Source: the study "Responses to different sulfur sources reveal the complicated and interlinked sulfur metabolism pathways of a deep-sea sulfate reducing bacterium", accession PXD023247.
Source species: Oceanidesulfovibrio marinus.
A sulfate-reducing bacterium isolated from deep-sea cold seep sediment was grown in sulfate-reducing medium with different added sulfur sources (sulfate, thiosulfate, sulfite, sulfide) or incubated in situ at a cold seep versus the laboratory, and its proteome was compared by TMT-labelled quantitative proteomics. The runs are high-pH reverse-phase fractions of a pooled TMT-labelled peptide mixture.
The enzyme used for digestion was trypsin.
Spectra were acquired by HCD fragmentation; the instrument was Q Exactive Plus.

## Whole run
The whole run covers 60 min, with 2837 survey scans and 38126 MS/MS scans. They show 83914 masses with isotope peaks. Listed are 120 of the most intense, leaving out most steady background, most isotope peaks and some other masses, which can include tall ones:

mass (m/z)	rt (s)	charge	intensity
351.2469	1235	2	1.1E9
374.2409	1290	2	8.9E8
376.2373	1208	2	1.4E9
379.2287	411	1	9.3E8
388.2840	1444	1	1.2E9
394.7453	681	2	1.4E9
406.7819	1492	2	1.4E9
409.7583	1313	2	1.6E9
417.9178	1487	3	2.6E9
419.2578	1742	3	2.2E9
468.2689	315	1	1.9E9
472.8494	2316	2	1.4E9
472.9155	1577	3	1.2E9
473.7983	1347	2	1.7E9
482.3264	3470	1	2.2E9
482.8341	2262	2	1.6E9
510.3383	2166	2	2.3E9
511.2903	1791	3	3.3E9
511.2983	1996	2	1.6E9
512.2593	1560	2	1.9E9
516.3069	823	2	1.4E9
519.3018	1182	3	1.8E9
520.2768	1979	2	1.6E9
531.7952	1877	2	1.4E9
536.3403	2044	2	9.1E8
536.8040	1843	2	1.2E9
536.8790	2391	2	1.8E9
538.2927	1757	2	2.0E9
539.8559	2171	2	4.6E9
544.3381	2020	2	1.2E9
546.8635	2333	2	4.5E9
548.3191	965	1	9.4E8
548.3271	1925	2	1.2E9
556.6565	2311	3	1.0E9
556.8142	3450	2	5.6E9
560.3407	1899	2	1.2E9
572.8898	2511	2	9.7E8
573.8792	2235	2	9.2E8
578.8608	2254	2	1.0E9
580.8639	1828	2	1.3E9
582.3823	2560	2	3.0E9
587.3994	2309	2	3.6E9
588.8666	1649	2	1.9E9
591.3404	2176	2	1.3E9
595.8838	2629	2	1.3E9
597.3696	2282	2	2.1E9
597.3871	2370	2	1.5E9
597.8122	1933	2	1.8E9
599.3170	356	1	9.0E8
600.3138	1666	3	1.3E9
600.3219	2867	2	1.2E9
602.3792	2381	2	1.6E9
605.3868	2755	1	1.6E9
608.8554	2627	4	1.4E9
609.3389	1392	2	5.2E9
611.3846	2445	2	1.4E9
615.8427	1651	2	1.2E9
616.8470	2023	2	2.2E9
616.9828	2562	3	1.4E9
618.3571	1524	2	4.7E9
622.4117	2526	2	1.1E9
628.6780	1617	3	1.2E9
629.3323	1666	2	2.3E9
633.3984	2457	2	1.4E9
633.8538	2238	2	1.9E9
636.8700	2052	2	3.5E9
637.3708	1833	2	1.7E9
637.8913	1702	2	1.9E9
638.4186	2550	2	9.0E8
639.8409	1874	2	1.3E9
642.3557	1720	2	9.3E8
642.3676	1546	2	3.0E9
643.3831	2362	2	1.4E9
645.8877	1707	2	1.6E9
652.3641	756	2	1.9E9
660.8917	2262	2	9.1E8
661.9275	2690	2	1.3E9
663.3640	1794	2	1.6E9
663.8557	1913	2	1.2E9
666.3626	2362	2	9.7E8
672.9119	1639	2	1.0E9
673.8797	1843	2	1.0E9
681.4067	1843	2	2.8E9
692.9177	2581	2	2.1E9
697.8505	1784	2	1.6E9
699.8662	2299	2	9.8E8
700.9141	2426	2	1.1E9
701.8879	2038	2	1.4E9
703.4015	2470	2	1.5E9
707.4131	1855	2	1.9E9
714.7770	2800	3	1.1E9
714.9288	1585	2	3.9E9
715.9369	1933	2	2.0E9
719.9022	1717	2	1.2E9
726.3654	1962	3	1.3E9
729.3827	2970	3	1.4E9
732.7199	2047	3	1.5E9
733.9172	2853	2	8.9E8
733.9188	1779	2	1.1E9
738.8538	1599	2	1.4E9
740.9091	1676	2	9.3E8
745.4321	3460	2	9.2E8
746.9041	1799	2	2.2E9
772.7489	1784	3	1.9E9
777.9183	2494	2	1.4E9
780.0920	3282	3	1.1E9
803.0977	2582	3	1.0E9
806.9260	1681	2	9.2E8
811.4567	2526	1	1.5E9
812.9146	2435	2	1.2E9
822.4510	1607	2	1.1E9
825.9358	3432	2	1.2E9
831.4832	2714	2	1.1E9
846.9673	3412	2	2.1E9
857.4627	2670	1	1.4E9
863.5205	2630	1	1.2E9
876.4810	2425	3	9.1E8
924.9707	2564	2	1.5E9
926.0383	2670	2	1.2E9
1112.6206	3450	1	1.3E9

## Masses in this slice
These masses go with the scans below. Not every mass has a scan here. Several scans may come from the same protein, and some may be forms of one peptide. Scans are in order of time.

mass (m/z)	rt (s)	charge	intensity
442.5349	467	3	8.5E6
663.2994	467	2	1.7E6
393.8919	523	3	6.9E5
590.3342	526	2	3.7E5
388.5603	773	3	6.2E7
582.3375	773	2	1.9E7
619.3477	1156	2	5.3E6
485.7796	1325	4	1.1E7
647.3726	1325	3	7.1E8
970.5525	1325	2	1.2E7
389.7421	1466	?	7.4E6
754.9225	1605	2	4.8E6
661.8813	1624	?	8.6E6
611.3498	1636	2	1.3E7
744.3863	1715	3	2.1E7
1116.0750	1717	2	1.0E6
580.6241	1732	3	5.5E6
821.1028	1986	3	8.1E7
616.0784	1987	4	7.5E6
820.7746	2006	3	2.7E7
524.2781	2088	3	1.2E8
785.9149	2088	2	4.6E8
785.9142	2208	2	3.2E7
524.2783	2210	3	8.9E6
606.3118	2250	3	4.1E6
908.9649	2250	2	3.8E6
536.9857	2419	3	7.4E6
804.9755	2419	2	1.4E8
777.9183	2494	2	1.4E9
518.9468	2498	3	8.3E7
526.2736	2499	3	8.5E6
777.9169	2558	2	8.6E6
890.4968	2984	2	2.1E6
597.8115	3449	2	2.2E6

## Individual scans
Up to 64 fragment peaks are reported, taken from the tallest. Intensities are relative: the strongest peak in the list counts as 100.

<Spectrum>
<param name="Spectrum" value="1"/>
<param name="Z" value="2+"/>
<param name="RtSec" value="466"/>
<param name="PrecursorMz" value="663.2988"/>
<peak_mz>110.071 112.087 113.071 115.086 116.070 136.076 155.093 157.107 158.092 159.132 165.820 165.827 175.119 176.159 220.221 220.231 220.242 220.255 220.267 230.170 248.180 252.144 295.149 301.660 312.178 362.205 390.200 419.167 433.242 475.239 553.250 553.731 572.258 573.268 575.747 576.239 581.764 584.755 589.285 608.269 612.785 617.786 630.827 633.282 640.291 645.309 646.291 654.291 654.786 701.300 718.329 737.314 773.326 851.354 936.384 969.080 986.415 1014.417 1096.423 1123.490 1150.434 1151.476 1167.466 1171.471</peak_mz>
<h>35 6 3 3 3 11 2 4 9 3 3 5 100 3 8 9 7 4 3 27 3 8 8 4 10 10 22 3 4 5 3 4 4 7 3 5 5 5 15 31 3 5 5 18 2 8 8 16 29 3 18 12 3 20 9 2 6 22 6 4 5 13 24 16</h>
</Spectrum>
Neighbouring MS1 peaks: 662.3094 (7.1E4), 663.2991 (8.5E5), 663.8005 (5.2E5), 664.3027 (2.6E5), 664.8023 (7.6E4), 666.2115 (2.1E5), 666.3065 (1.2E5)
Shortlist:
1) [TMT6plex]-C[Carbamidomethyl]W[Dioxidation]ENYHR, probability 90%
Fragment matches:
110.071  imm. H
112.087  imm. R-NH3
136.076  imm. Y
157.107  y(1)-H2O
158.092  y(1)-NH3
175.119  y(1)
230.170  whole tag
295.149  y(4)²⁺
312.178  y(2)
362.205  a(1)
390.200  b(1)
475.239  y(3)
572.258  y(4)-NH3
576.239  b(6)²⁺
589.285  y(4)
608.269  b(2)
654.291  precursor-H2O²⁺
654.786  precursor-NH3²⁺
701.300  y(5)-NH3
718.329  y(5)
737.314  b(3)
851.354  b(4)
1014.417  b(5)
1151.476  b(6)

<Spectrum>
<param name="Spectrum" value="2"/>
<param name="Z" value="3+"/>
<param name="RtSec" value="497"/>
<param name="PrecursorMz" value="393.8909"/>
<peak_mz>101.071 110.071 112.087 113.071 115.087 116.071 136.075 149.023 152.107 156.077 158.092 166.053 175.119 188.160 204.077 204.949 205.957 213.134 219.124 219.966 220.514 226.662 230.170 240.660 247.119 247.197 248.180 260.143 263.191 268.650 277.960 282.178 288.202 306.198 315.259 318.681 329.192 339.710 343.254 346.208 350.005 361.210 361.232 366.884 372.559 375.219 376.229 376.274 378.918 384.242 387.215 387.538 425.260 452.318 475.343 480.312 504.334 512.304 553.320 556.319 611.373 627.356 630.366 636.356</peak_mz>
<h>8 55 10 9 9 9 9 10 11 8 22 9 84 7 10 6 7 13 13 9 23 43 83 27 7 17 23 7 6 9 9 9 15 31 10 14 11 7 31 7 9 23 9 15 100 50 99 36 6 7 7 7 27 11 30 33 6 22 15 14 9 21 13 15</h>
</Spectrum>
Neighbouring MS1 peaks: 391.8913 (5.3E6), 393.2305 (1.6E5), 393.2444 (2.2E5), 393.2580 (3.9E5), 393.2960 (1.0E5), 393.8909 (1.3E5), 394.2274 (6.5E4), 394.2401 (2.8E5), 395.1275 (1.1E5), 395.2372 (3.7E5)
Shortlist:
1) [TMT6plex]-LHM[Oxidation]QHIR, probability 99%
Fragment matches:
101.071  imm. Q
110.071  imm. H
112.087  imm. R-NH3
158.092  y(1)-NH3
175.119  y(1)
213.134  y(3)²⁺
230.170  whole tag
240.660  b(2)²⁺
268.650  y(4)-NH3²⁺
288.202  y(2)
315.259  a(1)
343.254  b(1)
372.559  precursor-CH4SO³⁺
425.260  y(3)
452.318  a(2)
480.312  b(2)
553.320  y(4)
636.356  y(5)-CH4SO

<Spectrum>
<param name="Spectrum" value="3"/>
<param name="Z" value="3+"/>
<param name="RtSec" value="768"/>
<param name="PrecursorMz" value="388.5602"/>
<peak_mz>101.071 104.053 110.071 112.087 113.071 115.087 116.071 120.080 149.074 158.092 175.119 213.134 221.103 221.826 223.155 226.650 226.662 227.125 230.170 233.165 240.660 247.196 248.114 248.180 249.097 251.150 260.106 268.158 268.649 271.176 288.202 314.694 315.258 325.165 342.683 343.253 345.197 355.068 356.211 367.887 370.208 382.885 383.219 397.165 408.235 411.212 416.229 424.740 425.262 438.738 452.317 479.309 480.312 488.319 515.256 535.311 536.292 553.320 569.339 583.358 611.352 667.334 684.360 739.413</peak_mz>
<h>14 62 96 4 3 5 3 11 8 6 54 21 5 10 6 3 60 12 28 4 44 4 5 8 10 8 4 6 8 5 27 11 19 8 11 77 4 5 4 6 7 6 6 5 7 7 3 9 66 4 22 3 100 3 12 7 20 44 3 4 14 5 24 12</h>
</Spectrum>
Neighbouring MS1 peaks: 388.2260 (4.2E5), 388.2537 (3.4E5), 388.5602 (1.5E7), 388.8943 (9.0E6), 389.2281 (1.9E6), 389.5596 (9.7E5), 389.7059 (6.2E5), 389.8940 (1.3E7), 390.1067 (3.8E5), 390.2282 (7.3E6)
Relative to scan 2, the neutral mass is about 15.99 Da lighter. Shared peaks include that scan's b(1), b(2), b(2)²⁺, y(1), y(2), y(3), y(3)²⁺ and y(4).
Shortlist:
1) [TMT6plex]-LHMQHIR, probability 99%
Fragment matches:
101.071  imm. Q
104.053  imm. M
110.071  imm. H
112.087  imm. R-NH3
158.092  y(1)-NH3
175.119  y(1)
213.134  y(3)²⁺
223.155  internal-HI-CO
230.170  whole tag
240.660  b(2)²⁺
251.150  internal-HI
260.106  internal-MQ
268.649  y(4)-NH3²⁺
271.176  y(2)-NH3
288.202  y(2)
315.258  a(1)
342.683  y(5)²⁺
343.253  b(1)
370.208  b(4)²⁺
382.885  precursor-NH3³⁺
383.219  precursor-NH3³⁺ 13C
397.165  internal-HMQ
408.235  y(3)-NH3
411.212  y(6)²⁺
425.262  y(3)
438.738  b(5)²⁺
452.317  a(2)
480.312  b(2)
535.311  y(4)-H2O
536.292  y(4)-NH3
553.320  y(4)
583.358  a(3)
611.352  b(3)
667.334  y(5)-NH3
684.360  y(5)
739.413  b(4)

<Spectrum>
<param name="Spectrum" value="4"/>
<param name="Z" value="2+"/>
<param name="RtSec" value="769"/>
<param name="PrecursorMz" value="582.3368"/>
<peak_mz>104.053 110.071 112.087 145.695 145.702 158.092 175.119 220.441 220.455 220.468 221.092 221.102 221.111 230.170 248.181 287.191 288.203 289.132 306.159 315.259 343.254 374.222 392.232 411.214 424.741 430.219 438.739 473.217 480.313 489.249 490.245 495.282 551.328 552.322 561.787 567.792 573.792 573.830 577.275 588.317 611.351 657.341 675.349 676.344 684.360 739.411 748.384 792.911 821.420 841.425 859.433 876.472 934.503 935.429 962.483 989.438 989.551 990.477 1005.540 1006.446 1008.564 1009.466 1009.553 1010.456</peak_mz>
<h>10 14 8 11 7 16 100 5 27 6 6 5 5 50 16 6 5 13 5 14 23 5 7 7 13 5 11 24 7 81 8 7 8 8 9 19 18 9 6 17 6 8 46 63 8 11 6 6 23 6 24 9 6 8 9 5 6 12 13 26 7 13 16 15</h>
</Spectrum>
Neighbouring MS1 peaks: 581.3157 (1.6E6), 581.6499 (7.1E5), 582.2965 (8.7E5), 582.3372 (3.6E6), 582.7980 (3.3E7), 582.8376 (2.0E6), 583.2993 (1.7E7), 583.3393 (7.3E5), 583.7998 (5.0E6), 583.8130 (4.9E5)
Same neutral mass as scan 3, in a different charge state and at about the same time. Shared peaks include that scan's b(2), b(3), b(4), b(5)²⁺, y(1), y(2), y(5) and y(6)²⁺.
Shortlist:
1) [TMT6plex]-LHMQHIR, probability 98%
Fragment matches:
104.053  imm. M
110.071  imm. H
112.087  imm. R-NH3
158.092  y(1)-NH3
175.119  y(1)
230.170  whole tag
288.203  y(2)
315.259  a(1)
343.254  b(1)
411.214  y(6)²⁺
438.739  b(5)²⁺
480.313  b(2)
495.282  b(6)²⁺
573.830  precursor-NH3²⁺
611.351  b(3)
684.360  y(5)
739.411  b(4)
821.420  y(6)
876.472  b(5)
989.551  b(6)
Apparently also in the isolation window: [TMT6plex]-GSDVSPSMR, 2+, precursor 582.80. Ions: y(2) 306.159, b(2) 374.222, b(3) 489.249, y(4) 490.245, y(5) 577.275, b(4) 588.317, b(5) 675.349, y(6) 676.344, b(7) 859.433, b(8) 990.477

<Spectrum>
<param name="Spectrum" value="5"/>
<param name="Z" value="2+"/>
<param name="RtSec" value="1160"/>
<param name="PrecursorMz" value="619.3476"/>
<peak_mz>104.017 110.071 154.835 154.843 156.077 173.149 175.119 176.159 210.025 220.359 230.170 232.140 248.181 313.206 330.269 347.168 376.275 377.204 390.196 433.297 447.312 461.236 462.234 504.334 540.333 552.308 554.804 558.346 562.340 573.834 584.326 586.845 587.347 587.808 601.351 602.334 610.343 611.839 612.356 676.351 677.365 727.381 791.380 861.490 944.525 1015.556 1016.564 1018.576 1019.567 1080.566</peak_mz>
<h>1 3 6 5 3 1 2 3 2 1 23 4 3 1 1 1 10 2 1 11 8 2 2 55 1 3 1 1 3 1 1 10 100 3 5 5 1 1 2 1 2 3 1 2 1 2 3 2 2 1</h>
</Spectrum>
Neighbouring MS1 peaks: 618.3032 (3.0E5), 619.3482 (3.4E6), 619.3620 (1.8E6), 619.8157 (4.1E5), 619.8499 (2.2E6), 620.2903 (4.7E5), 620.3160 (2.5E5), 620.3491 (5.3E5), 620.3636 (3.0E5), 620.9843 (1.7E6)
Shortlist:
1) [TMT6plex]-M[Oxidation]ALDDAK[TMT6plex], probability 80%
2) something else, probability 20%
Fragment matches:
230.170  whole tag
376.275  y(1)
377.204  b(1)
447.312  y(2)
562.340  y(3)
587.347  precursor-CH4SO²⁺
610.343  precursor-H2O²⁺
612.356  b(4)-CH4SO
676.351  b(4)
677.365  y(4)
727.381  b(5)-CH4SO
791.380  b(5)
861.490  y(6)

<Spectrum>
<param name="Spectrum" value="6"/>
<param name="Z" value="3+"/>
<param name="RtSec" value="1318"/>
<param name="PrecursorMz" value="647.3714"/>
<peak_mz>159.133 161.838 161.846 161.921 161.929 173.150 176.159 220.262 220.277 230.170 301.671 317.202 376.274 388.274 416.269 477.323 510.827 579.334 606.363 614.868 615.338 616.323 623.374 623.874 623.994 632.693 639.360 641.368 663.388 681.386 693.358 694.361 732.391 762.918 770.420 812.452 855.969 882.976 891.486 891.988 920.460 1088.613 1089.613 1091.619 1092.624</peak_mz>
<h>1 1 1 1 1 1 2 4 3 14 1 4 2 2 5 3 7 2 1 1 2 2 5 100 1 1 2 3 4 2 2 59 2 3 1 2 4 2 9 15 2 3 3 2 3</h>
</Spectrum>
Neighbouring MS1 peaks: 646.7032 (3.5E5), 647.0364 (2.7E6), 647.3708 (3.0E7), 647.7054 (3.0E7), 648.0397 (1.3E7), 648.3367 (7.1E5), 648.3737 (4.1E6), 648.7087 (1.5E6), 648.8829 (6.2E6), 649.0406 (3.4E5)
Shortlist:
1) [TMT6plex]-SVYDPEK[TMT6plex]GETK[TMT6plex], probability 99%
Fragment matches:
230.170  whole tag
317.202  b(1)
376.274  y(1)
388.274  a(2)
416.269  b(2)
477.323  y(2)
510.827  y(5)²⁺
579.334  b(3)
606.363  y(3)
614.868  y(7)-H2O²⁺
623.874  y(7)²⁺
639.360  b(7)²⁺
641.368  precursor-H2O³⁺
663.388  y(4)
681.386  y(8)²⁺
694.361  b(4)
732.391  b(9)²⁺
762.918  y(9)²⁺
770.420  internal-PEK[TMT6plex]GE
812.452  y(10)²⁺
920.460  b(6)

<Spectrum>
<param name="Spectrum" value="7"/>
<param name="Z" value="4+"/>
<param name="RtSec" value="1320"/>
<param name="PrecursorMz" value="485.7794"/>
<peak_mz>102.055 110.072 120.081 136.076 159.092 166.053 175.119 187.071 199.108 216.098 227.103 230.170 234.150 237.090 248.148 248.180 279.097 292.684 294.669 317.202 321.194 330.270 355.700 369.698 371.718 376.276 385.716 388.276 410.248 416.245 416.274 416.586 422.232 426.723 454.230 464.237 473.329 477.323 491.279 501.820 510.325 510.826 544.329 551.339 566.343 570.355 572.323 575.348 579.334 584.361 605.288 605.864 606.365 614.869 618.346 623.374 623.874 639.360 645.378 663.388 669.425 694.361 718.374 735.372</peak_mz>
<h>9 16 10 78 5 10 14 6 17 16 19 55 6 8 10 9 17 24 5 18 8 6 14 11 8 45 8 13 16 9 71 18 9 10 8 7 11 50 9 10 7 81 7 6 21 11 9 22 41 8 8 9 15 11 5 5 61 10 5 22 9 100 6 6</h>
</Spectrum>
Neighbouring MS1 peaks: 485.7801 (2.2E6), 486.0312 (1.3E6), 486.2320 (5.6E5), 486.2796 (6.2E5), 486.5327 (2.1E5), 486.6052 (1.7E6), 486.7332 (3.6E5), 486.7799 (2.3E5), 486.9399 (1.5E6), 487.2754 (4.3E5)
Same neutral mass as scan 6, at another charge and at about the same time. The peaks in common include scan 6's b(4), b(7)²⁺, y(1), y(2), y(3), y(4), y(5)²⁺ and y(7)²⁺.
Shortlist:
1) [TMT6plex]-SVYDPEK[TMT6plex]GETK[TMT6plex], probability 99%
Fragment matches:
102.055  imm. E
136.076  imm. Y
187.071  internal-GE
199.108  internal-PE-CO
227.103  internal-PE
230.170  whole tag
279.097  internal-YD
317.202  b(1)
376.276  y(1)
388.276  a(2)
416.274  b(2)
477.323  y(2)
501.820  y(5)-H2O²⁺
510.826  y(5)²⁺
544.329  internal-EK[TMT6plex]G
551.339  a(3)
566.343  y(6)-H2O²⁺
575.348  y(6)²⁺
579.334  b(3)
584.361  internal-PEK[TMT6plex]
606.365  y(3)
614.869  y(7)-H2O²⁺
623.874  y(7)²⁺
639.360  b(7)²⁺
645.378  y(4)-H2O
663.388  y(4)
694.361  b(4)

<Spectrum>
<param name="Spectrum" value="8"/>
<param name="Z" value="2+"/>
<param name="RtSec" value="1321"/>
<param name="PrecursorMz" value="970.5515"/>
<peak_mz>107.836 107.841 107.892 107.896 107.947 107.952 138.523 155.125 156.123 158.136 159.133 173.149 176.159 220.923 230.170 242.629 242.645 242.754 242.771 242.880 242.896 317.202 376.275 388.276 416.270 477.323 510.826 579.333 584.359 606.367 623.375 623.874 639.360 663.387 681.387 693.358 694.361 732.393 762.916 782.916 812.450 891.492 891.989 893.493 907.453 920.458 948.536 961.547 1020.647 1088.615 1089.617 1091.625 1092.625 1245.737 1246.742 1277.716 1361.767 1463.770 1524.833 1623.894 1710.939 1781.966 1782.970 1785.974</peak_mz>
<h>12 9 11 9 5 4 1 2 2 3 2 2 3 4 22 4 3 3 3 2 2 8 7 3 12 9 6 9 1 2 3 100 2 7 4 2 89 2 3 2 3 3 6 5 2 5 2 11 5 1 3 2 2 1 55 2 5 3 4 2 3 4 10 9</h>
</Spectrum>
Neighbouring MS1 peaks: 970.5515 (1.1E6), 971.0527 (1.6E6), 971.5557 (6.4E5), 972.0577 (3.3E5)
Same neutral mass as scan 7, in a different charge state and at about the same time. Shared peaks include scan 7's b(4), b(7)²⁺, y(1), y(2), y(3), y(4), y(5)²⁺ and y(7)²⁺.
Shortlist:
1) [TMT6plex]-SVYDPEK[TMT6plex]GETK[TMT6plex], probability 99%
Fragment matches:
230.170  whole tag
317.202  b(1)
376.275  y(1)
388.276  a(2)
416.270  b(2)
477.323  y(2)
510.826  y(5)²⁺
579.333  b(3)
584.359  internal-PEK[TMT6plex]
606.367  y(3)
623.874  y(7)²⁺
639.360  b(7)²⁺
663.387  y(4)
681.387  y(8)²⁺
694.361  b(4)
732.393  b(9)²⁺
762.916  y(9)²⁺
782.916  b(10)²⁺
812.450  y(10)²⁺
920.458  b(6)
961.547  precursor-H2O²⁺
1020.647  y(5)
1246.742  y(7)
1277.716  b(7)
1361.767  y(8)
1463.770  b(9)
1524.833  y(9)
1623.894  y(10)

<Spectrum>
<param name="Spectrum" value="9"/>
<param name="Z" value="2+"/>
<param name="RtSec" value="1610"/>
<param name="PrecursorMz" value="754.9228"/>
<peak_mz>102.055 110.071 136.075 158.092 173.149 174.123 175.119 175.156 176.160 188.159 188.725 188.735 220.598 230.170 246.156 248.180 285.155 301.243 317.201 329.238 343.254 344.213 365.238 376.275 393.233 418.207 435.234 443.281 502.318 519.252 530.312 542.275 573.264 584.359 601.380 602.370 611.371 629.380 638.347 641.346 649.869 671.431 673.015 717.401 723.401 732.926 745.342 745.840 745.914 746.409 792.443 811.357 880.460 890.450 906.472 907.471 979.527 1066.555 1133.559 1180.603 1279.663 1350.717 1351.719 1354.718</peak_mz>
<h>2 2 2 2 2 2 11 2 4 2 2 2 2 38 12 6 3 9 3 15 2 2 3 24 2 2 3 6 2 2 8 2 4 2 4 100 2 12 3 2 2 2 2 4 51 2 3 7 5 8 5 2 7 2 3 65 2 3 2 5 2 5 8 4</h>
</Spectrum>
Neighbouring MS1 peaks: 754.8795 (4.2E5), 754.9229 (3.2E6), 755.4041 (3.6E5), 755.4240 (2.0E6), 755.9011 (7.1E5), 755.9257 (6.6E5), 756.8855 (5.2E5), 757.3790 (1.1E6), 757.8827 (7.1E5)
Shortlist:
1) [TMT6plex]-VNSVYDPEK[TMT6plex], probability 99%
Fragment matches:
102.055  imm. E
136.075  imm. Y
230.170  whole tag
301.243  a(1)
329.238  b(1)
376.275  y(1)
443.281  b(2)
502.318  a(3)
530.312  b(3)
584.359  y(3)-H2O
602.370  y(3)
611.371  b(4)-H2O
629.380  b(4)
717.401  y(4)
745.914  precursor-H2O²⁺
746.409  precursor-NH3²⁺
792.443  b(5)
880.460  y(5)
890.450  b(6)-NH3
907.471  b(6)
979.527  y(6)
1066.555  y(7)
1133.559  b(8)
1180.603  y(8)

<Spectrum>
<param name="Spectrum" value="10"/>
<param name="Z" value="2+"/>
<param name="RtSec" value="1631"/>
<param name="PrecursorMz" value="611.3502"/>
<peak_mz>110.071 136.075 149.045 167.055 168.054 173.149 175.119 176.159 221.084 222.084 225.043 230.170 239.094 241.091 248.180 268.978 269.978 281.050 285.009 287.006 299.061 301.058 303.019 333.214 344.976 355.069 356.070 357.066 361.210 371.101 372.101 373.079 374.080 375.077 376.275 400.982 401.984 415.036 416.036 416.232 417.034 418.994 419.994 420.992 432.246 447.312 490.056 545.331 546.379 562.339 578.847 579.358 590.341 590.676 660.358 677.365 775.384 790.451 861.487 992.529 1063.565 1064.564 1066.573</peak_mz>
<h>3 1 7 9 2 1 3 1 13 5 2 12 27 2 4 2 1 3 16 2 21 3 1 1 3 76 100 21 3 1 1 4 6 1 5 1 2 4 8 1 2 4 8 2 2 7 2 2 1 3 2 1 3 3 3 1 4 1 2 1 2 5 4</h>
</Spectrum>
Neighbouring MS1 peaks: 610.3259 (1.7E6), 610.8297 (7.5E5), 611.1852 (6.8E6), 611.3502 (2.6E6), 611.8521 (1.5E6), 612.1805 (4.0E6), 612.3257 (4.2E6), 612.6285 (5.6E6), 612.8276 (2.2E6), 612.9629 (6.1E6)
Shortlist:
1) [TMT6plex]-MALDDAK[TMT6plex], probability 85%
2) something else, probability 15%
Fragment matches:
230.170  whole tag
333.214  a(1)
361.210  b(1)
376.275  y(1)
432.246  b(2)
447.312  y(2)
545.331  b(3)
562.339  y(3)
660.358  b(4)
677.365  y(4)
775.384  b(5)
790.451  y(5)
861.487  y(6)

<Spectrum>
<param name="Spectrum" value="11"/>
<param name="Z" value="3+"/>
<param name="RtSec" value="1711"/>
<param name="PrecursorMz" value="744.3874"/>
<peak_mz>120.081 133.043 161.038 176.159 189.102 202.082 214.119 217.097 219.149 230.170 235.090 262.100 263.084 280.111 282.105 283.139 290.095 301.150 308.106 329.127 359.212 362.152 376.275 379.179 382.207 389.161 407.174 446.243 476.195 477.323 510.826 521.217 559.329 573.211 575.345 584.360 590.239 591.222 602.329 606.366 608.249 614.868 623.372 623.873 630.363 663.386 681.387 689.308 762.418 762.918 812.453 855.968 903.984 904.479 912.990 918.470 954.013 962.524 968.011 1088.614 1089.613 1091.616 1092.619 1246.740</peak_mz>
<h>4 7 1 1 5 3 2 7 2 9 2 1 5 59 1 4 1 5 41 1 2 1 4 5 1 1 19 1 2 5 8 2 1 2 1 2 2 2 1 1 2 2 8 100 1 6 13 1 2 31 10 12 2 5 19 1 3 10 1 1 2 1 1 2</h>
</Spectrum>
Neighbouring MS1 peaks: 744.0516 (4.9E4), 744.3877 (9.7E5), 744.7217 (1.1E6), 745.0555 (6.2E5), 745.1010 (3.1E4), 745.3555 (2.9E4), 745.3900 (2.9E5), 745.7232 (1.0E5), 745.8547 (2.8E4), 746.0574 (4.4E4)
Relative to scan 6, this peptide measures about 291.05 Da heavier. Recurring here: that scan's y(2), y(3), y(4), y(5)²⁺, y(7)²⁺, y(8)²⁺, y(9)²⁺ and y(10)²⁺. Moved by the same mass: that scan's b(1) to 608.249 (b(5) here).
Shortlist:
1) C[Carbamidomethyl]FVNSVYDPEK[TMT6plex]GETK[TMT6plex], probability 99%
Fragment matches:
120.081  imm. F
133.043  a(1)
202.082  internal-NS
214.119  internal-VN
230.170  whole tag
280.111  a(2)
283.139  internal-VNS-H2O
290.095  b(2)-H2O
301.150  internal-VNS
308.106  b(2)
376.275  y(1)
379.179  a(3)
389.161  b(3)-H2O
407.174  b(3)
477.323  y(2)
510.826  y(5)²⁺
521.217  b(4)
575.345  y(6)²⁺
584.360  internal-PEK[TMT6plex]
590.239  b(5)-H2O
591.222  b(5)-NH3
606.366  y(3)
608.249  b(5)
614.868  y(7)-H2O²⁺
623.873  y(7)²⁺
663.386  y(4)
681.387  y(8)²⁺
689.308  b(6)-H2O
762.918  y(9)²⁺
812.453  y(10)²⁺
855.968  y(11)²⁺
903.984  y(12)-H2O²⁺
904.479  y(12)-NH3²⁺
912.990  y(12)²⁺
954.013  y(13)-NH3²⁺
962.524  y(13)²⁺
1246.740  y(7)

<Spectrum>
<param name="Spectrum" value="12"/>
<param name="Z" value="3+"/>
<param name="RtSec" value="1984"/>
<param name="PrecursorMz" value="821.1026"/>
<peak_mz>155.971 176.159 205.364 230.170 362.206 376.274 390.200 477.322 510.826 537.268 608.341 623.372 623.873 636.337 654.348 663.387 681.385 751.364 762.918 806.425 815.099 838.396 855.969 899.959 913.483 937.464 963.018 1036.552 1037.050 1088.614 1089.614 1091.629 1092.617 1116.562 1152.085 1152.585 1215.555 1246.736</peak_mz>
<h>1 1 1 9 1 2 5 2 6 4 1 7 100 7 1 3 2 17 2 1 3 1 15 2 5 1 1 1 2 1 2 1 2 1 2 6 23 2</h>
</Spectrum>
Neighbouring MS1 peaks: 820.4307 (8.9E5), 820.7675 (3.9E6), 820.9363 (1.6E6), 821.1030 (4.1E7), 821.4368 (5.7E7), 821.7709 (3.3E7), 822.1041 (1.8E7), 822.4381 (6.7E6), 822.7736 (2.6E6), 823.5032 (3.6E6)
Against scan 11, this peptide measures about 230.15 Da heavier. Shared peaks include scan 11's y(2), y(4), y(5)²⁺, y(7), y(7)²⁺, y(8)²⁺, y(9)²⁺ and y(11)²⁺. Shifted by that mass: that scan's b(4) to 751.364, b(5) to 838.396.
Shortlist:
1) [TMT6plex]-C[Carbamidomethyl]FVN[Deamidated]SVYDPEK[TMT6plex]GETK[TMT6plex], probability 99%
Fragment matches:
230.170  whole tag
362.206  a(1)
376.274  y(1)
390.200  b(1)
477.322  y(2)
510.826  y(5)²⁺
537.268  b(2)
608.341  a(3)
623.873  y(7)²⁺
636.337  b(3)
663.387  y(4)
681.385  y(8)²⁺
751.364  b(4)
762.918  y(9)²⁺
815.099  precursor-H2O³⁺
838.396  b(5)
855.969  y(11)²⁺
899.959  b(11)²⁺
913.483  y(12)²⁺
937.464  b(6)
963.018  y(13)²⁺
1036.552  y(14)²⁺
1037.050  y(14)²⁺ 13C
1215.555  b(8)
1246.736  y(7)

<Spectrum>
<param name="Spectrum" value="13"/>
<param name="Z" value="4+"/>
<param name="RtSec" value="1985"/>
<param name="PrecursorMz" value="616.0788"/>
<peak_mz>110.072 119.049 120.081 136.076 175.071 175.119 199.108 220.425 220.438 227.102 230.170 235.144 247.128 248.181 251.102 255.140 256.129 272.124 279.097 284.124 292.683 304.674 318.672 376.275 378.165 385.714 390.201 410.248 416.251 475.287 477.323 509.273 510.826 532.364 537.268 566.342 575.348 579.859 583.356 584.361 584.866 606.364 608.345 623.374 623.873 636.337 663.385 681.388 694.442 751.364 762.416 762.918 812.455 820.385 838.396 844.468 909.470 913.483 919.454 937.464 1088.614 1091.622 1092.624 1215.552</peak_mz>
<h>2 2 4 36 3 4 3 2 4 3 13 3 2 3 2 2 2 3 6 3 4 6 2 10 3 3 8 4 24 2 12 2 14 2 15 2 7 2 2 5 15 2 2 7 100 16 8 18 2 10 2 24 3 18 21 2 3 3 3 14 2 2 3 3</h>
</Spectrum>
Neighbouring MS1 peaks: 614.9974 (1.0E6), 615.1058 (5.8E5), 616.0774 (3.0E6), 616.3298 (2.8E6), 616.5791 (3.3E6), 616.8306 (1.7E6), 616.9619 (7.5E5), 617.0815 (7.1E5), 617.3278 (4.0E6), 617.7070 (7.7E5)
Same neutral mass as scan 12, in a different charge state and at about the same time. Recurring here: that scan's y(1), y(2), y(4), y(5)²⁺, y(7)²⁺, y(8)²⁺, y(9)²⁺ and y(12)²⁺.
Shortlist:
1) [TMT6plex]-C[Carbamidomethyl]FVN[Deamidated]SVYDPEK[TMT6plex]GETK[TMT6plex], probability 99%
Fragment matches:
120.081  imm. F
136.076  imm. Y
199.108  internal-PE-CO
227.102  internal-PE
230.170  whole tag
251.102  internal-YD-CO
279.097  internal-YD
376.275  y(1)
378.165  internal-VYD
390.201  b(1)
416.251  y(7)³⁺
477.323  y(2)
509.273  a(2)
510.826  y(5)²⁺
537.268  b(2)
566.342  y(6)-H2O²⁺
575.348  y(6)²⁺
584.361  internal-PEK[TMT6plex]
606.364  y(3)
608.345  a(3)
623.873  y(7)²⁺
636.337  b(3)
663.385  y(4)
681.388  y(8)²⁺
751.364  b(4)
762.918  y(9)²⁺
812.455  y(10)²⁺
820.385  b(5)-H2O
838.396  b(5)
909.470  a(6)
913.483  y(12)²⁺
919.454  b(6)-H2O
937.464  b(6)
1215.552  b(8)

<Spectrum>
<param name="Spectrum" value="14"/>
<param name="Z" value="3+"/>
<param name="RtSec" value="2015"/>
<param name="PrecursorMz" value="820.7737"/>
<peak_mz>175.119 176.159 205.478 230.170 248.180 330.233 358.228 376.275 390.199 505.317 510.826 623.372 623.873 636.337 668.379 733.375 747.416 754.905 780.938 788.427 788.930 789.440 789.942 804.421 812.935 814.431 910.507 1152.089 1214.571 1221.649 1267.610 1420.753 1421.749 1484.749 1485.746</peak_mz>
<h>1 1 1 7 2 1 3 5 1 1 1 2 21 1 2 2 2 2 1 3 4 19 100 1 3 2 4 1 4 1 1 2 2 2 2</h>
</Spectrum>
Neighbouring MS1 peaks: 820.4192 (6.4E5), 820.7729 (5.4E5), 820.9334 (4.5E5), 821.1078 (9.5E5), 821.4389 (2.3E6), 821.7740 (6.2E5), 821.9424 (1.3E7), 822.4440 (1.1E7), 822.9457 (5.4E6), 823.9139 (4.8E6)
Compared with scan 11, this peptide measures about 229.16 Da heavier. The peaks in common include scan 11's y(1), y(5)²⁺ and y(7)²⁺. Moved by the same mass: that scan's b(3) to 636.337.
Shortlist:
1) [TMT6plex]-C[Carbamidomethyl]FVNSVYDPEK[TMT6plex]GETK[TMT6plex], probability 90%
Fragment matches:
230.170  whole tag
376.275  y(1)
390.199  b(1)
510.826  y(5)²⁺
623.873  y(7)²⁺
636.337  b(3)
1214.571  b(8)

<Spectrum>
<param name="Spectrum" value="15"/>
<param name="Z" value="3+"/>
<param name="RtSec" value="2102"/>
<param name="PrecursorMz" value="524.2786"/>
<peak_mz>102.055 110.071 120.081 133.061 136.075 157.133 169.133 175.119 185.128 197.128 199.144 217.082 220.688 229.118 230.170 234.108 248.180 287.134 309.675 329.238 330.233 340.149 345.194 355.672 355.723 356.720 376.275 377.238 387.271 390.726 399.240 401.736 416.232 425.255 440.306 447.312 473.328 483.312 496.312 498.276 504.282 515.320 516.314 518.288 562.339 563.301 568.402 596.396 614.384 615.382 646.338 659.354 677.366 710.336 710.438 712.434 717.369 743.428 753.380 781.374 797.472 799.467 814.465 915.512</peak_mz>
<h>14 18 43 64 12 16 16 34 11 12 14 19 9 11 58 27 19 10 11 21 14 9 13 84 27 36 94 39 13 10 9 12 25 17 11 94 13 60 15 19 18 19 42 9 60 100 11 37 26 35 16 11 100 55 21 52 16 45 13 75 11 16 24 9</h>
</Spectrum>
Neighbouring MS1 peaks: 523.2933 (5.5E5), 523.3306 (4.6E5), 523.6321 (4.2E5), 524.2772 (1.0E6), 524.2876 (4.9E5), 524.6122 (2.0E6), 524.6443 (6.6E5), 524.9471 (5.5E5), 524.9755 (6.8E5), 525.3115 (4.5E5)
Against scan 10, this peptide measures about 349.13 Da heavier. Shared peaks include scan 10's y(1), y(2), y(3) and y(4). Shifted by that mass: that scan's b(1) to 710.336 (b(4) here), b(2) to 781.374 (b(5) here).
Shortlist:
1) [TMT6plex]-ADFM[Oxidation]ALDDAK[TMT6plex], probability 99%
Fragment matches:
120.081  imm. F
230.170  whole tag
376.275  y(1)
416.232  b(2)
447.312  y(2)
562.339  y(3)
563.301  b(3)
646.338  b(4)-CH4SO
659.354  y(4)-H2O
677.366  y(4)
710.336  b(4)
753.380  a(5)
781.374  b(5)

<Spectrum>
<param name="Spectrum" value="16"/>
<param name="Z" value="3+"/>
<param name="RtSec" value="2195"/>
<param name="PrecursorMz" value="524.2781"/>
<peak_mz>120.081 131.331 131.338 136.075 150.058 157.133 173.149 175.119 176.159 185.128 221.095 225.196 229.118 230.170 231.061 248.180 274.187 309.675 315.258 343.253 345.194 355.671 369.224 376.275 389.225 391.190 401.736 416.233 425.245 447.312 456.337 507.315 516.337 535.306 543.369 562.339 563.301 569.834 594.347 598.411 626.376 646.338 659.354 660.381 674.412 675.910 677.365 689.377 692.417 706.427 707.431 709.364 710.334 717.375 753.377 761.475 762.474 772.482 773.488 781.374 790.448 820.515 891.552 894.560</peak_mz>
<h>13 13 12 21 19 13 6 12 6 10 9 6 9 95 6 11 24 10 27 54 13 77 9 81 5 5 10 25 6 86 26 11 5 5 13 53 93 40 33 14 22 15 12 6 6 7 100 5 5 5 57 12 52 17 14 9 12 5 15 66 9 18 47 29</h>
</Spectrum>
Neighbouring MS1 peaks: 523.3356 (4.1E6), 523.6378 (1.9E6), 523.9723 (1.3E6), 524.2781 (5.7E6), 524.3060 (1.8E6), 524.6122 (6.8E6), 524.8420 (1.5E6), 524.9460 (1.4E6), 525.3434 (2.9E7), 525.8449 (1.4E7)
Same precursor as scan 15, but 2 min later. Shared peaks include scan 15's b(2), b(3), b(4), b(5), y(1), y(2), y(3) and y(4).
Shortlist:
1) [TMT6plex]-ADFM[Oxidation]ALDDAK[TMT6plex], probability 98%
Fragment matches:
120.081  imm. F
230.170  whole tag
376.275  y(1)
416.233  b(2)
447.312  y(2)
535.306  a(3)
562.339  y(3)
563.301  b(3)
646.338  b(4)-CH4SO
659.354  y(4)-H2O
677.365  y(4)
710.334  b(4)
717.375  b(5)-CH4SO
753.377  a(5)
781.374  b(5)
790.448  y(5)
Apparently also in the isolation window: [TMT6plex]-VVVAYVPNEPPR, 3+, precursor 523.64. Ions: y(1) 175.119, y(3) 369.224, b(4) 598.411, y(6) 709.364, b(5) 761.475

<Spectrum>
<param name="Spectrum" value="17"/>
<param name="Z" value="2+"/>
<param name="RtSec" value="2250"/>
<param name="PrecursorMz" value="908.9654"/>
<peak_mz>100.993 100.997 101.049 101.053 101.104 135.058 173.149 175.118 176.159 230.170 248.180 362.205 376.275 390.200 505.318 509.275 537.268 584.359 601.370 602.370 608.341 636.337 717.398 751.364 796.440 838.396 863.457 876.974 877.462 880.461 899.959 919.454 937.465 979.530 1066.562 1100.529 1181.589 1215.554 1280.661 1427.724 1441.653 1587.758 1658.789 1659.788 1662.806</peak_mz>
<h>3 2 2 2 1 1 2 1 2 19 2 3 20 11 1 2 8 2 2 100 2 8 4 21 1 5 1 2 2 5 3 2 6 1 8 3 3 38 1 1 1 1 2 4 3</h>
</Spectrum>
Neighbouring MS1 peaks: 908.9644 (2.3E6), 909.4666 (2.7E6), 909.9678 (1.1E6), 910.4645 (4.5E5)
Against scan 12, this peptide measures about 644.37 Da lighter. Recurring here: scan 12's b(1), b(2), b(3), b(4), b(5), b(6), b(8) and y(1). Moved by the same mass: scan 12's y(7) to 602.370 (y(3) here).
Shortlist:
1) [TMT6plex]-C[Carbamidomethyl]FVN[Deamidated]SVYDPEK[TMT6plex], probability 99%
Fragment matches:
230.170  whole tag
362.205  a(1)
376.275  y(1)
390.200  b(1)
505.318  y(2)
509.275  a(2)
537.268  b(2)
584.359  y(3)-H2O
602.370  y(3)
608.341  a(3)
636.337  b(3)
717.398  y(4)
751.364  b(4)
838.396  b(5)
880.461  y(5)
899.959  precursor-H2O²⁺
919.454  b(6)-H2O
937.465  b(6)
979.530  y(6)
1066.562  y(7)
1100.529  b(7)
1181.589  y(8)
1215.554  b(8)
1280.661  y(9)
1427.724  y(10)
1441.653  b(10)

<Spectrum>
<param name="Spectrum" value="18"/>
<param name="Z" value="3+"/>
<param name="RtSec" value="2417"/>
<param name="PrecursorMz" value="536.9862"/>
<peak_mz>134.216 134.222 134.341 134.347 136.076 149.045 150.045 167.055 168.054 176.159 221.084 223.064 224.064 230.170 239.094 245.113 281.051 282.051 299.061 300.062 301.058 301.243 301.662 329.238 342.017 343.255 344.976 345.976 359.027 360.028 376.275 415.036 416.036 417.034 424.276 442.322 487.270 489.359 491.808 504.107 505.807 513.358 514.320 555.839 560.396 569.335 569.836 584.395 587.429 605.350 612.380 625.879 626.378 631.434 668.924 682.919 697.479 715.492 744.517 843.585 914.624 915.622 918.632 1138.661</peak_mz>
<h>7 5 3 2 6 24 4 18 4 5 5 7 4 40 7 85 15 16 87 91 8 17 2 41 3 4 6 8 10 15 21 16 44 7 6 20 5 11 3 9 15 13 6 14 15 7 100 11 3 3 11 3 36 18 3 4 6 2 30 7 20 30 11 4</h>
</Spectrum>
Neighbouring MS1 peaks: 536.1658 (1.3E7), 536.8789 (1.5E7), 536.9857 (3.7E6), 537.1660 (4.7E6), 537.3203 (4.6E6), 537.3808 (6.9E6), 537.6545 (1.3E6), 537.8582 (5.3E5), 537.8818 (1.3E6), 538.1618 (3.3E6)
Shortlist:
1) [TMT6plex]-K[TMT6plex]PYYQIIPE, probability 99%
Fragment matches:
136.076  imm. Y
230.170  whole tag
245.113  y(2)
424.276  b(3)²⁺
505.807  b(4)²⁺
569.836  b(5)²⁺
587.429  b(1)
626.378  b(6)²⁺
682.919  b(7)²⁺
1138.661  b(5)

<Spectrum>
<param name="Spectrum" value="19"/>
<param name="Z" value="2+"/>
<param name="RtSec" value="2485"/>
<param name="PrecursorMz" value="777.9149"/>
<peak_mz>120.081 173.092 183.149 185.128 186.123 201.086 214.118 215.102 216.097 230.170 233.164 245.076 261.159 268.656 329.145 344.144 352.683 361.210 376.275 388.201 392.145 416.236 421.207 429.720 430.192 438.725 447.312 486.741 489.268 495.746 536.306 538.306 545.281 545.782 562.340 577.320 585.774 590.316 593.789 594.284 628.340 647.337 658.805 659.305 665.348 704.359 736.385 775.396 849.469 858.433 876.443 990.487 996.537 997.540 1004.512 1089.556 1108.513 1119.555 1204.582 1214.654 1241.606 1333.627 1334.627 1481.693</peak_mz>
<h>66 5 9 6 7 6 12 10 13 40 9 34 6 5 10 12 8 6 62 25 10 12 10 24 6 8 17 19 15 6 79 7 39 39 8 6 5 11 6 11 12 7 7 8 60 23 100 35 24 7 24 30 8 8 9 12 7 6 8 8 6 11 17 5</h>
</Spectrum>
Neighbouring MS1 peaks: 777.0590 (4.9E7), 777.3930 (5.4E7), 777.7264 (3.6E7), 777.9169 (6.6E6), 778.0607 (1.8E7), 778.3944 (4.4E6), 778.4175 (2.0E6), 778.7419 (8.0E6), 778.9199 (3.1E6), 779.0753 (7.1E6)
Compared with scan 16, this peptide measures about 16.00 Da lighter. Recurring here: that scan's b(2), y(1), y(2) and y(3).
Shortlist:
1) [TMT6plex]-ADFMALDDAK[TMT6plex], probability 90%
Fragment matches:
120.081  imm. F
230.170  whole tag
376.275  y(1)
416.236  b(2)
447.312  y(2)
562.340  y(3)
1108.513  b(8)
Apparently also in the isolation window: [TMT6plex]-MQTNATNVDEFIAEC[Carbamidomethyl]K[TMT6plex], 3+, precursor 777.06. Ions: b(2) 489.268, y(2) 536.306, b(3) 590.316, y(3) 665.348, b(4) 704.359, y(4) 736.385, b(5) 775.396, y(5) 849.469, b(6) 876.443, b(7) 990.487, y(6) 996.537, b(8) 1089.556, b(9) 1204.582, b(10) 1333.627

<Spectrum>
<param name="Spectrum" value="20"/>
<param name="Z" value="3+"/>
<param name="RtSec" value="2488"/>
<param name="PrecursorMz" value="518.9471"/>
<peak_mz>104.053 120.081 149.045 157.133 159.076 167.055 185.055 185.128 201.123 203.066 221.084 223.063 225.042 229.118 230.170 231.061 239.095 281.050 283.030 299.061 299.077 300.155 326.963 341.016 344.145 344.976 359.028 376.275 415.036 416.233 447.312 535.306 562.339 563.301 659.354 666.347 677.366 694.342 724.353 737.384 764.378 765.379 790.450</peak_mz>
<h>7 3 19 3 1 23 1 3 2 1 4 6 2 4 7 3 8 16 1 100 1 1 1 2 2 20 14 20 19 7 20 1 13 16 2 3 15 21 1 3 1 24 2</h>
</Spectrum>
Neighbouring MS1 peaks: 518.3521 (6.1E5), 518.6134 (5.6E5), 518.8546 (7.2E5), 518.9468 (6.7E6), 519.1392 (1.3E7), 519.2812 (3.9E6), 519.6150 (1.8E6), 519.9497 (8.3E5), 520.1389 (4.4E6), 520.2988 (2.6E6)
The same neutral mass as scan 19, in a different charge state and at about the same time. Shared peaks include scan 19's b(2), y(1), y(2) and y(3).
Shortlist:
1) [TMT6plex]-ADFMALDDAK[TMT6plex], probability 99%
Fragment matches:
104.053  imm. M
120.081  imm. F
230.170  whole tag
300.155  internal-ALD
344.145  internal-LDD
376.275  y(1)
416.233  b(2)
447.312  y(2)
535.306  a(3)
562.339  y(3)
563.301  b(3)
659.354  y(4)-H2O
666.347  a(4)
677.366  y(4)
694.342  b(4)
737.384  a(5)
765.379  b(5)
790.450  y(5)

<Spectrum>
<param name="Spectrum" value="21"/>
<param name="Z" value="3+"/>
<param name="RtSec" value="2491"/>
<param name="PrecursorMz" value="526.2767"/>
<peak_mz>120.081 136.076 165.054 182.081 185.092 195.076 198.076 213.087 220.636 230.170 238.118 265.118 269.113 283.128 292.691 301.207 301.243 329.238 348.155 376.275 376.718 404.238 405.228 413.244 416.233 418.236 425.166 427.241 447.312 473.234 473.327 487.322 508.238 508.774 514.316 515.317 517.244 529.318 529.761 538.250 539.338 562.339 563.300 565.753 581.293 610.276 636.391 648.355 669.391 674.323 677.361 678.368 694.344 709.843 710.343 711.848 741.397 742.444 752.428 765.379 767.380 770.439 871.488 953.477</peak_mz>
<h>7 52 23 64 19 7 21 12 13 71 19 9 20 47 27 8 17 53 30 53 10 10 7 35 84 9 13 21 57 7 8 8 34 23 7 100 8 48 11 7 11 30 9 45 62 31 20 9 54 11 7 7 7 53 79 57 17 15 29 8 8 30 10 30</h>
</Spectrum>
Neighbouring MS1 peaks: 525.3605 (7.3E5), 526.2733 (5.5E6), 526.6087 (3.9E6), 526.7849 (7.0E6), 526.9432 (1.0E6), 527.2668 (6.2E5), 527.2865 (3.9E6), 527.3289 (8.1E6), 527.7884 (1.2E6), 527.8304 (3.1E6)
Against scan 20, this peptide measures about 21.99 Da heavier. Recurring here: scan 20's b(2), b(3), b(4), b(5), y(1), y(2) and y(3).
Shortlist:
1) [TMT6plex]-ADFMALDDAK[TMT6plex] + a sodium ion in place of a proton (+21.982 Da) (site open), probability 90%
Fragment matches:
120.081  imm. F
230.170  whole tag
301.207  b(1)
376.275  y(1)
416.233  b(2)
447.312  y(2)
562.339  y(3)
563.300  b(3)
581.293  y(8)²⁺
694.344  b(4)
765.379  b(5)

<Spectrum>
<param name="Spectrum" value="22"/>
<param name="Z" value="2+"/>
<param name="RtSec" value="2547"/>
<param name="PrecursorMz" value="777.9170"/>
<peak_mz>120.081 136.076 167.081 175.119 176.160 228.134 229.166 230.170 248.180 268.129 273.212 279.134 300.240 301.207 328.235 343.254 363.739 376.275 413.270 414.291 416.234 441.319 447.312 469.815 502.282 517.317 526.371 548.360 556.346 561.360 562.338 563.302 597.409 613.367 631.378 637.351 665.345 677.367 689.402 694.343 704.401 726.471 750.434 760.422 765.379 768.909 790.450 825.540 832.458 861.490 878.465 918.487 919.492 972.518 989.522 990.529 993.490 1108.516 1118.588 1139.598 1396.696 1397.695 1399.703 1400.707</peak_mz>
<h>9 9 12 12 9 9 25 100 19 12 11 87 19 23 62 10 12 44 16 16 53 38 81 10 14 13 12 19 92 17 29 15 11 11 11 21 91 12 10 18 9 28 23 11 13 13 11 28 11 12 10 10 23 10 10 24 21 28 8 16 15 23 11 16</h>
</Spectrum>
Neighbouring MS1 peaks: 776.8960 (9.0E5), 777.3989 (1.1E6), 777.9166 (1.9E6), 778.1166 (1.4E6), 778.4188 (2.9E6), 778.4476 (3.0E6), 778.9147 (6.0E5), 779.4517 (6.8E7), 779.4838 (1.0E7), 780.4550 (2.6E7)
The same neutral mass as scan 20, at another charge. Recurring here: that scan's b(3), b(4), b(5), y(1), y(2), y(3), y(4) and y(5).
Shortlist:
1) [TMT6plex]-ADFMALDDAK[TMT6plex], probability 99%
Fragment matches:
120.081  imm. F
230.170  whole tag
273.212  a(1)
301.207  b(1)
376.275  y(1)
416.234  b(2)
447.312  y(2)
562.338  y(3)
563.302  b(3)
677.367  y(4)
694.343  b(4)
765.379  b(5)
768.909  precursor-H2O²⁺
790.450  y(5)
861.490  y(6)
878.465  b(6)
993.490  b(7)
1108.516  b(8)
1139.598  y(8)

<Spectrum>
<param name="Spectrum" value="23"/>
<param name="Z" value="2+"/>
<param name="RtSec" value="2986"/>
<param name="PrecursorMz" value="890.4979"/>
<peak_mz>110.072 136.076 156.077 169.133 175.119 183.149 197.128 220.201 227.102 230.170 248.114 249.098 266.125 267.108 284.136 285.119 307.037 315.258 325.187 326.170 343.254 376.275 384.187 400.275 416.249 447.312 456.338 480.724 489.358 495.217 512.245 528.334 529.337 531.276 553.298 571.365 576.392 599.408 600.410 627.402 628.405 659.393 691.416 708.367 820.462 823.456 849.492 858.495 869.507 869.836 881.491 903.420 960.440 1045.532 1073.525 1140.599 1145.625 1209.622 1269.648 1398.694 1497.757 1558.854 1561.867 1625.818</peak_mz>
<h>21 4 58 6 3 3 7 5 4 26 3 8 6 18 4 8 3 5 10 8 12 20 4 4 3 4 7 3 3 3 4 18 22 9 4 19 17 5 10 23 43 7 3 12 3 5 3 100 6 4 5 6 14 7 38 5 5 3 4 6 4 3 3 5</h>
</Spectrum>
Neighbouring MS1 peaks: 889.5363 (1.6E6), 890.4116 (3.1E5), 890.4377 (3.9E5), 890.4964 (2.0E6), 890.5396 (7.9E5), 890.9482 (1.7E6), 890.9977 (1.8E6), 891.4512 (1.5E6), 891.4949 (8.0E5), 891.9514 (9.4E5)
Shortlist:
1) [TMT6plex]-LLDM[Oxidation]LEEDSLK[TMT6plex], probability 90%
Fragment matches:
230.170  whole tag
315.258  a(1)
343.254  b(1)
376.275  y(1)
456.338  b(2)
489.358  y(2)
571.365  b(3)
576.392  y(3)
691.416  y(4)
820.462  y(5)
858.495  precursor-CH4SO²⁺
881.491  precursor-H2O²⁺
1140.599  b(8)-CH4SO
1145.625  y(8)-CH4SO
1209.622  y(8)

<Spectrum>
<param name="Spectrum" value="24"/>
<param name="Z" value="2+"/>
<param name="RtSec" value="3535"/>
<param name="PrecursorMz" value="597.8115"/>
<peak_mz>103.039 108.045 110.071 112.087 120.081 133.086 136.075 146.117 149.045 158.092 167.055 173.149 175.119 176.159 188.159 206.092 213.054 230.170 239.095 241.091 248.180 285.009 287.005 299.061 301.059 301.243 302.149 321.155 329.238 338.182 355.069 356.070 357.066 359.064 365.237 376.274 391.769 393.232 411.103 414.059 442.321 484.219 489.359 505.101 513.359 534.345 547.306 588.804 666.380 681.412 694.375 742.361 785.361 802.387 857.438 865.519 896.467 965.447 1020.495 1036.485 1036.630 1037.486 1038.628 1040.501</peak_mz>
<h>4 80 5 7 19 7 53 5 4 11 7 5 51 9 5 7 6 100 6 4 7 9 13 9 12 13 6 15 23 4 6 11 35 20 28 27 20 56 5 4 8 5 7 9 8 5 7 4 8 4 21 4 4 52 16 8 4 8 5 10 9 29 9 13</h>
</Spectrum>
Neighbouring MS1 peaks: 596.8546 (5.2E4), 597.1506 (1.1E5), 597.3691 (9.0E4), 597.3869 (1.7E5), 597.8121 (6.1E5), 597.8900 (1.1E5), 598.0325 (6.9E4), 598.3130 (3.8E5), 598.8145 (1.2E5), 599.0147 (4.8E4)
Shortlist:
1) [TMT6plex]-YPGFYYR, probability 98%
Fragment matches:
112.087  imm. R-NH3
120.081  imm. F
136.075  imm. Y
158.092  y(1)-NH3
175.119  y(1)
230.170  whole tag
302.149  internal-PGF
321.155  y(2)-NH3
338.182  y(2)
365.237  a(1)
393.232  b(1)
484.219  y(3)-NH3
547.306  b(3)
588.804  precursor-H2O²⁺
666.380  a(4)
694.375  b(4)
785.361  y(6)-NH3
802.387  y(6)
857.438  b(5)
1020.495  b(6)

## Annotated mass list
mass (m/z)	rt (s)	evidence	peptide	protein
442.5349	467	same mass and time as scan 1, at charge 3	[TMT6plex]-C[Carbamidomethyl]W[Dioxidation]ENYHR	Adenylyl-sulfate reductase subunit alpha (A0A6P1ZPA3)
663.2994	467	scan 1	[TMT6plex]-C[Carbamidomethyl]W[Dioxidation]ENYHR	Adenylyl-sulfate reductase subunit alpha (A0A6P1ZPA3)
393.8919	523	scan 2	[TMT6plex]-LHM[Oxidation]QHIR	Adenylyl-sulfate reductase subunit alpha (A0A6P1ZPA3)
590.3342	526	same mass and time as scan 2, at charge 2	[TMT6plex]-LHM[Oxidation]QHIR	Adenylyl-sulfate reductase subunit alpha (A0A6P1ZPA3)
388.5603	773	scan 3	[TMT6plex]-LHMQHIR	Adenylyl-sulfate reductase subunit alpha (A0A6P1ZPA3)
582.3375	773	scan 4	[TMT6plex]-LHMQHIR	Adenylyl-sulfate reductase subunit alpha (A0A6P1ZPA3)
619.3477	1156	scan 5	[TMT6plex]-M[Oxidation]ALDDAK[TMT6plex] (uncertain)	Adenylyl-sulfate reductase subunit alpha (A0A6P1ZPA3), if the peptide is right
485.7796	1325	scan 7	[TMT6plex]-SVYDPEK[TMT6plex]GETK[TMT6plex]	Adenylyl-sulfate reductase subunit alpha (A0A6P1ZPA3)
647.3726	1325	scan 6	[TMT6plex]-SVYDPEK[TMT6plex]GETK[TMT6plex]	Adenylyl-sulfate reductase subunit alpha (A0A6P1ZPA3)
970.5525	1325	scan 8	[TMT6plex]-SVYDPEK[TMT6plex]GETK[TMT6plex]	Adenylyl-sulfate reductase subunit alpha (A0A6P1ZPA3)
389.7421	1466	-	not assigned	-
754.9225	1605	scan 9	[TMT6plex]-VNSVYDPEK[TMT6plex]	Adenylyl-sulfate reductase subunit alpha (A0A6P1ZPA3)
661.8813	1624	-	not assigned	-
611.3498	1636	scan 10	[TMT6plex]-MALDDAK[TMT6plex]	Adenylyl-sulfate reductase subunit alpha (A0A6P1ZPA3)
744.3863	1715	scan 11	C[Carbamidomethyl]FVNSVYDPEK[TMT6plex]GETK[TMT6plex]	Adenylyl-sulfate reductase subunit alpha (A0A6P1ZPA3)
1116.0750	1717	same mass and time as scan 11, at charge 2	C[Carbamidomethyl]FVNSVYDPEK[TMT6plex]GETK[TMT6plex]	Adenylyl-sulfate reductase subunit alpha (A0A6P1ZPA3)
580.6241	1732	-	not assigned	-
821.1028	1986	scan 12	[TMT6plex]-C[Carbamidomethyl]FVN[Deamidated]SVYDPEK[TMT6plex]GETK[TMT6plex]	Adenylyl-sulfate reductase subunit alpha (A0A6P1ZPA3)
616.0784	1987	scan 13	[TMT6plex]-C[Carbamidomethyl]FVN[Deamidated]SVYDPEK[TMT6plex]GETK[TMT6plex]	Adenylyl-sulfate reductase subunit alpha (A0A6P1ZPA3)
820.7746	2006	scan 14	[TMT6plex]-C[Carbamidomethyl]FVNSVYDPEK[TMT6plex]GETK[TMT6plex]	Adenylyl-sulfate reductase subunit alpha (A0A6P1ZPA3)
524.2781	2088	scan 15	[TMT6plex]-ADFM[Oxidation]ALDDAK[TMT6plex]	Adenylyl-sulfate reductase subunit alpha (A0A6P1ZPA3)
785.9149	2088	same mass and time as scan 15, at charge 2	[TMT6plex]-ADFM[Oxidation]ALDDAK[TMT6plex]	Adenylyl-sulfate reductase subunit alpha (A0A6P1ZPA3)
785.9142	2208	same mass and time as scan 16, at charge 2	[TMT6plex]-ADFM[Oxidation]ALDDAK[TMT6plex]	Adenylyl-sulfate reductase subunit alpha (A0A6P1ZPA3)
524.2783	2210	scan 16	[TMT6plex]-ADFM[Oxidation]ALDDAK[TMT6plex]	Adenylyl-sulfate reductase subunit alpha (A0A6P1ZPA3)
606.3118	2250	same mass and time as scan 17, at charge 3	[TMT6plex]-C[Carbamidomethyl]FVN[Deamidated]SVYDPEK[TMT6plex]	Adenylyl-sulfate reductase subunit alpha (A0A6P1ZPA3)
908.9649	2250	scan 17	[TMT6plex]-C[Carbamidomethyl]FVN[Deamidated]SVYDPEK[TMT6plex]	Adenylyl-sulfate reductase subunit alpha (A0A6P1ZPA3)
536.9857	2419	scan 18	[TMT6plex]-K[TMT6plex]PYYQIIPE	Adenylyl-sulfate reductase subunit alpha (A0A6P1ZPA3)
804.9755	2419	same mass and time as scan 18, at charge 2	[TMT6plex]-K[TMT6plex]PYYQIIPE	Adenylyl-sulfate reductase subunit alpha (A0A6P1ZPA3)
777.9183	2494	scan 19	[TMT6plex]-ADFMALDDAK[TMT6plex]	Adenylyl-sulfate reductase subunit alpha (A0A6P1ZPA3)
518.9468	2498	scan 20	[TMT6plex]-ADFMALDDAK[TMT6plex]	Adenylyl-sulfate reductase subunit alpha (A0A6P1ZPA3)
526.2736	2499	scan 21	[TMT6plex]-ADFMALDDAK[TMT6plex] + a sodium ion in place of a proton (+21.982 Da) (site open)	Adenylyl-sulfate reductase subunit alpha (A0A6P1ZPA3)
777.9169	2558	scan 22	[TMT6plex]-ADFMALDDAK[TMT6plex]	Adenylyl-sulfate reductase subunit alpha (A0A6P1ZPA3)
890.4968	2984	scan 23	[TMT6plex]-LLDM[Oxidation]LEEDSLK[TMT6plex]	Adenylyl-sulfate reductase subunit alpha (A0A6P1ZPA3)
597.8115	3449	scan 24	[TMT6plex]-YPGFYYR	Adenylyl-sulfate reductase subunit alpha (A0A6P1ZPA3)

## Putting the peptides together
- Scans 1, 2, 3, 4, 6, 7, 8, 9, 10, 11, 12, 13, 14, 15, 16, 17, 18, 19, 20, 21, 22, 23 and 24: 11 peptides of Adenylyl-sulfate reductase subunit alpha (DQK91_00230, A0A6P1ZPA3). These scans cover residues 572-582, 594-600, 606-612, 619-635, 638-652 and 656-664 of its 664 residues. Scan 5 may belong here too.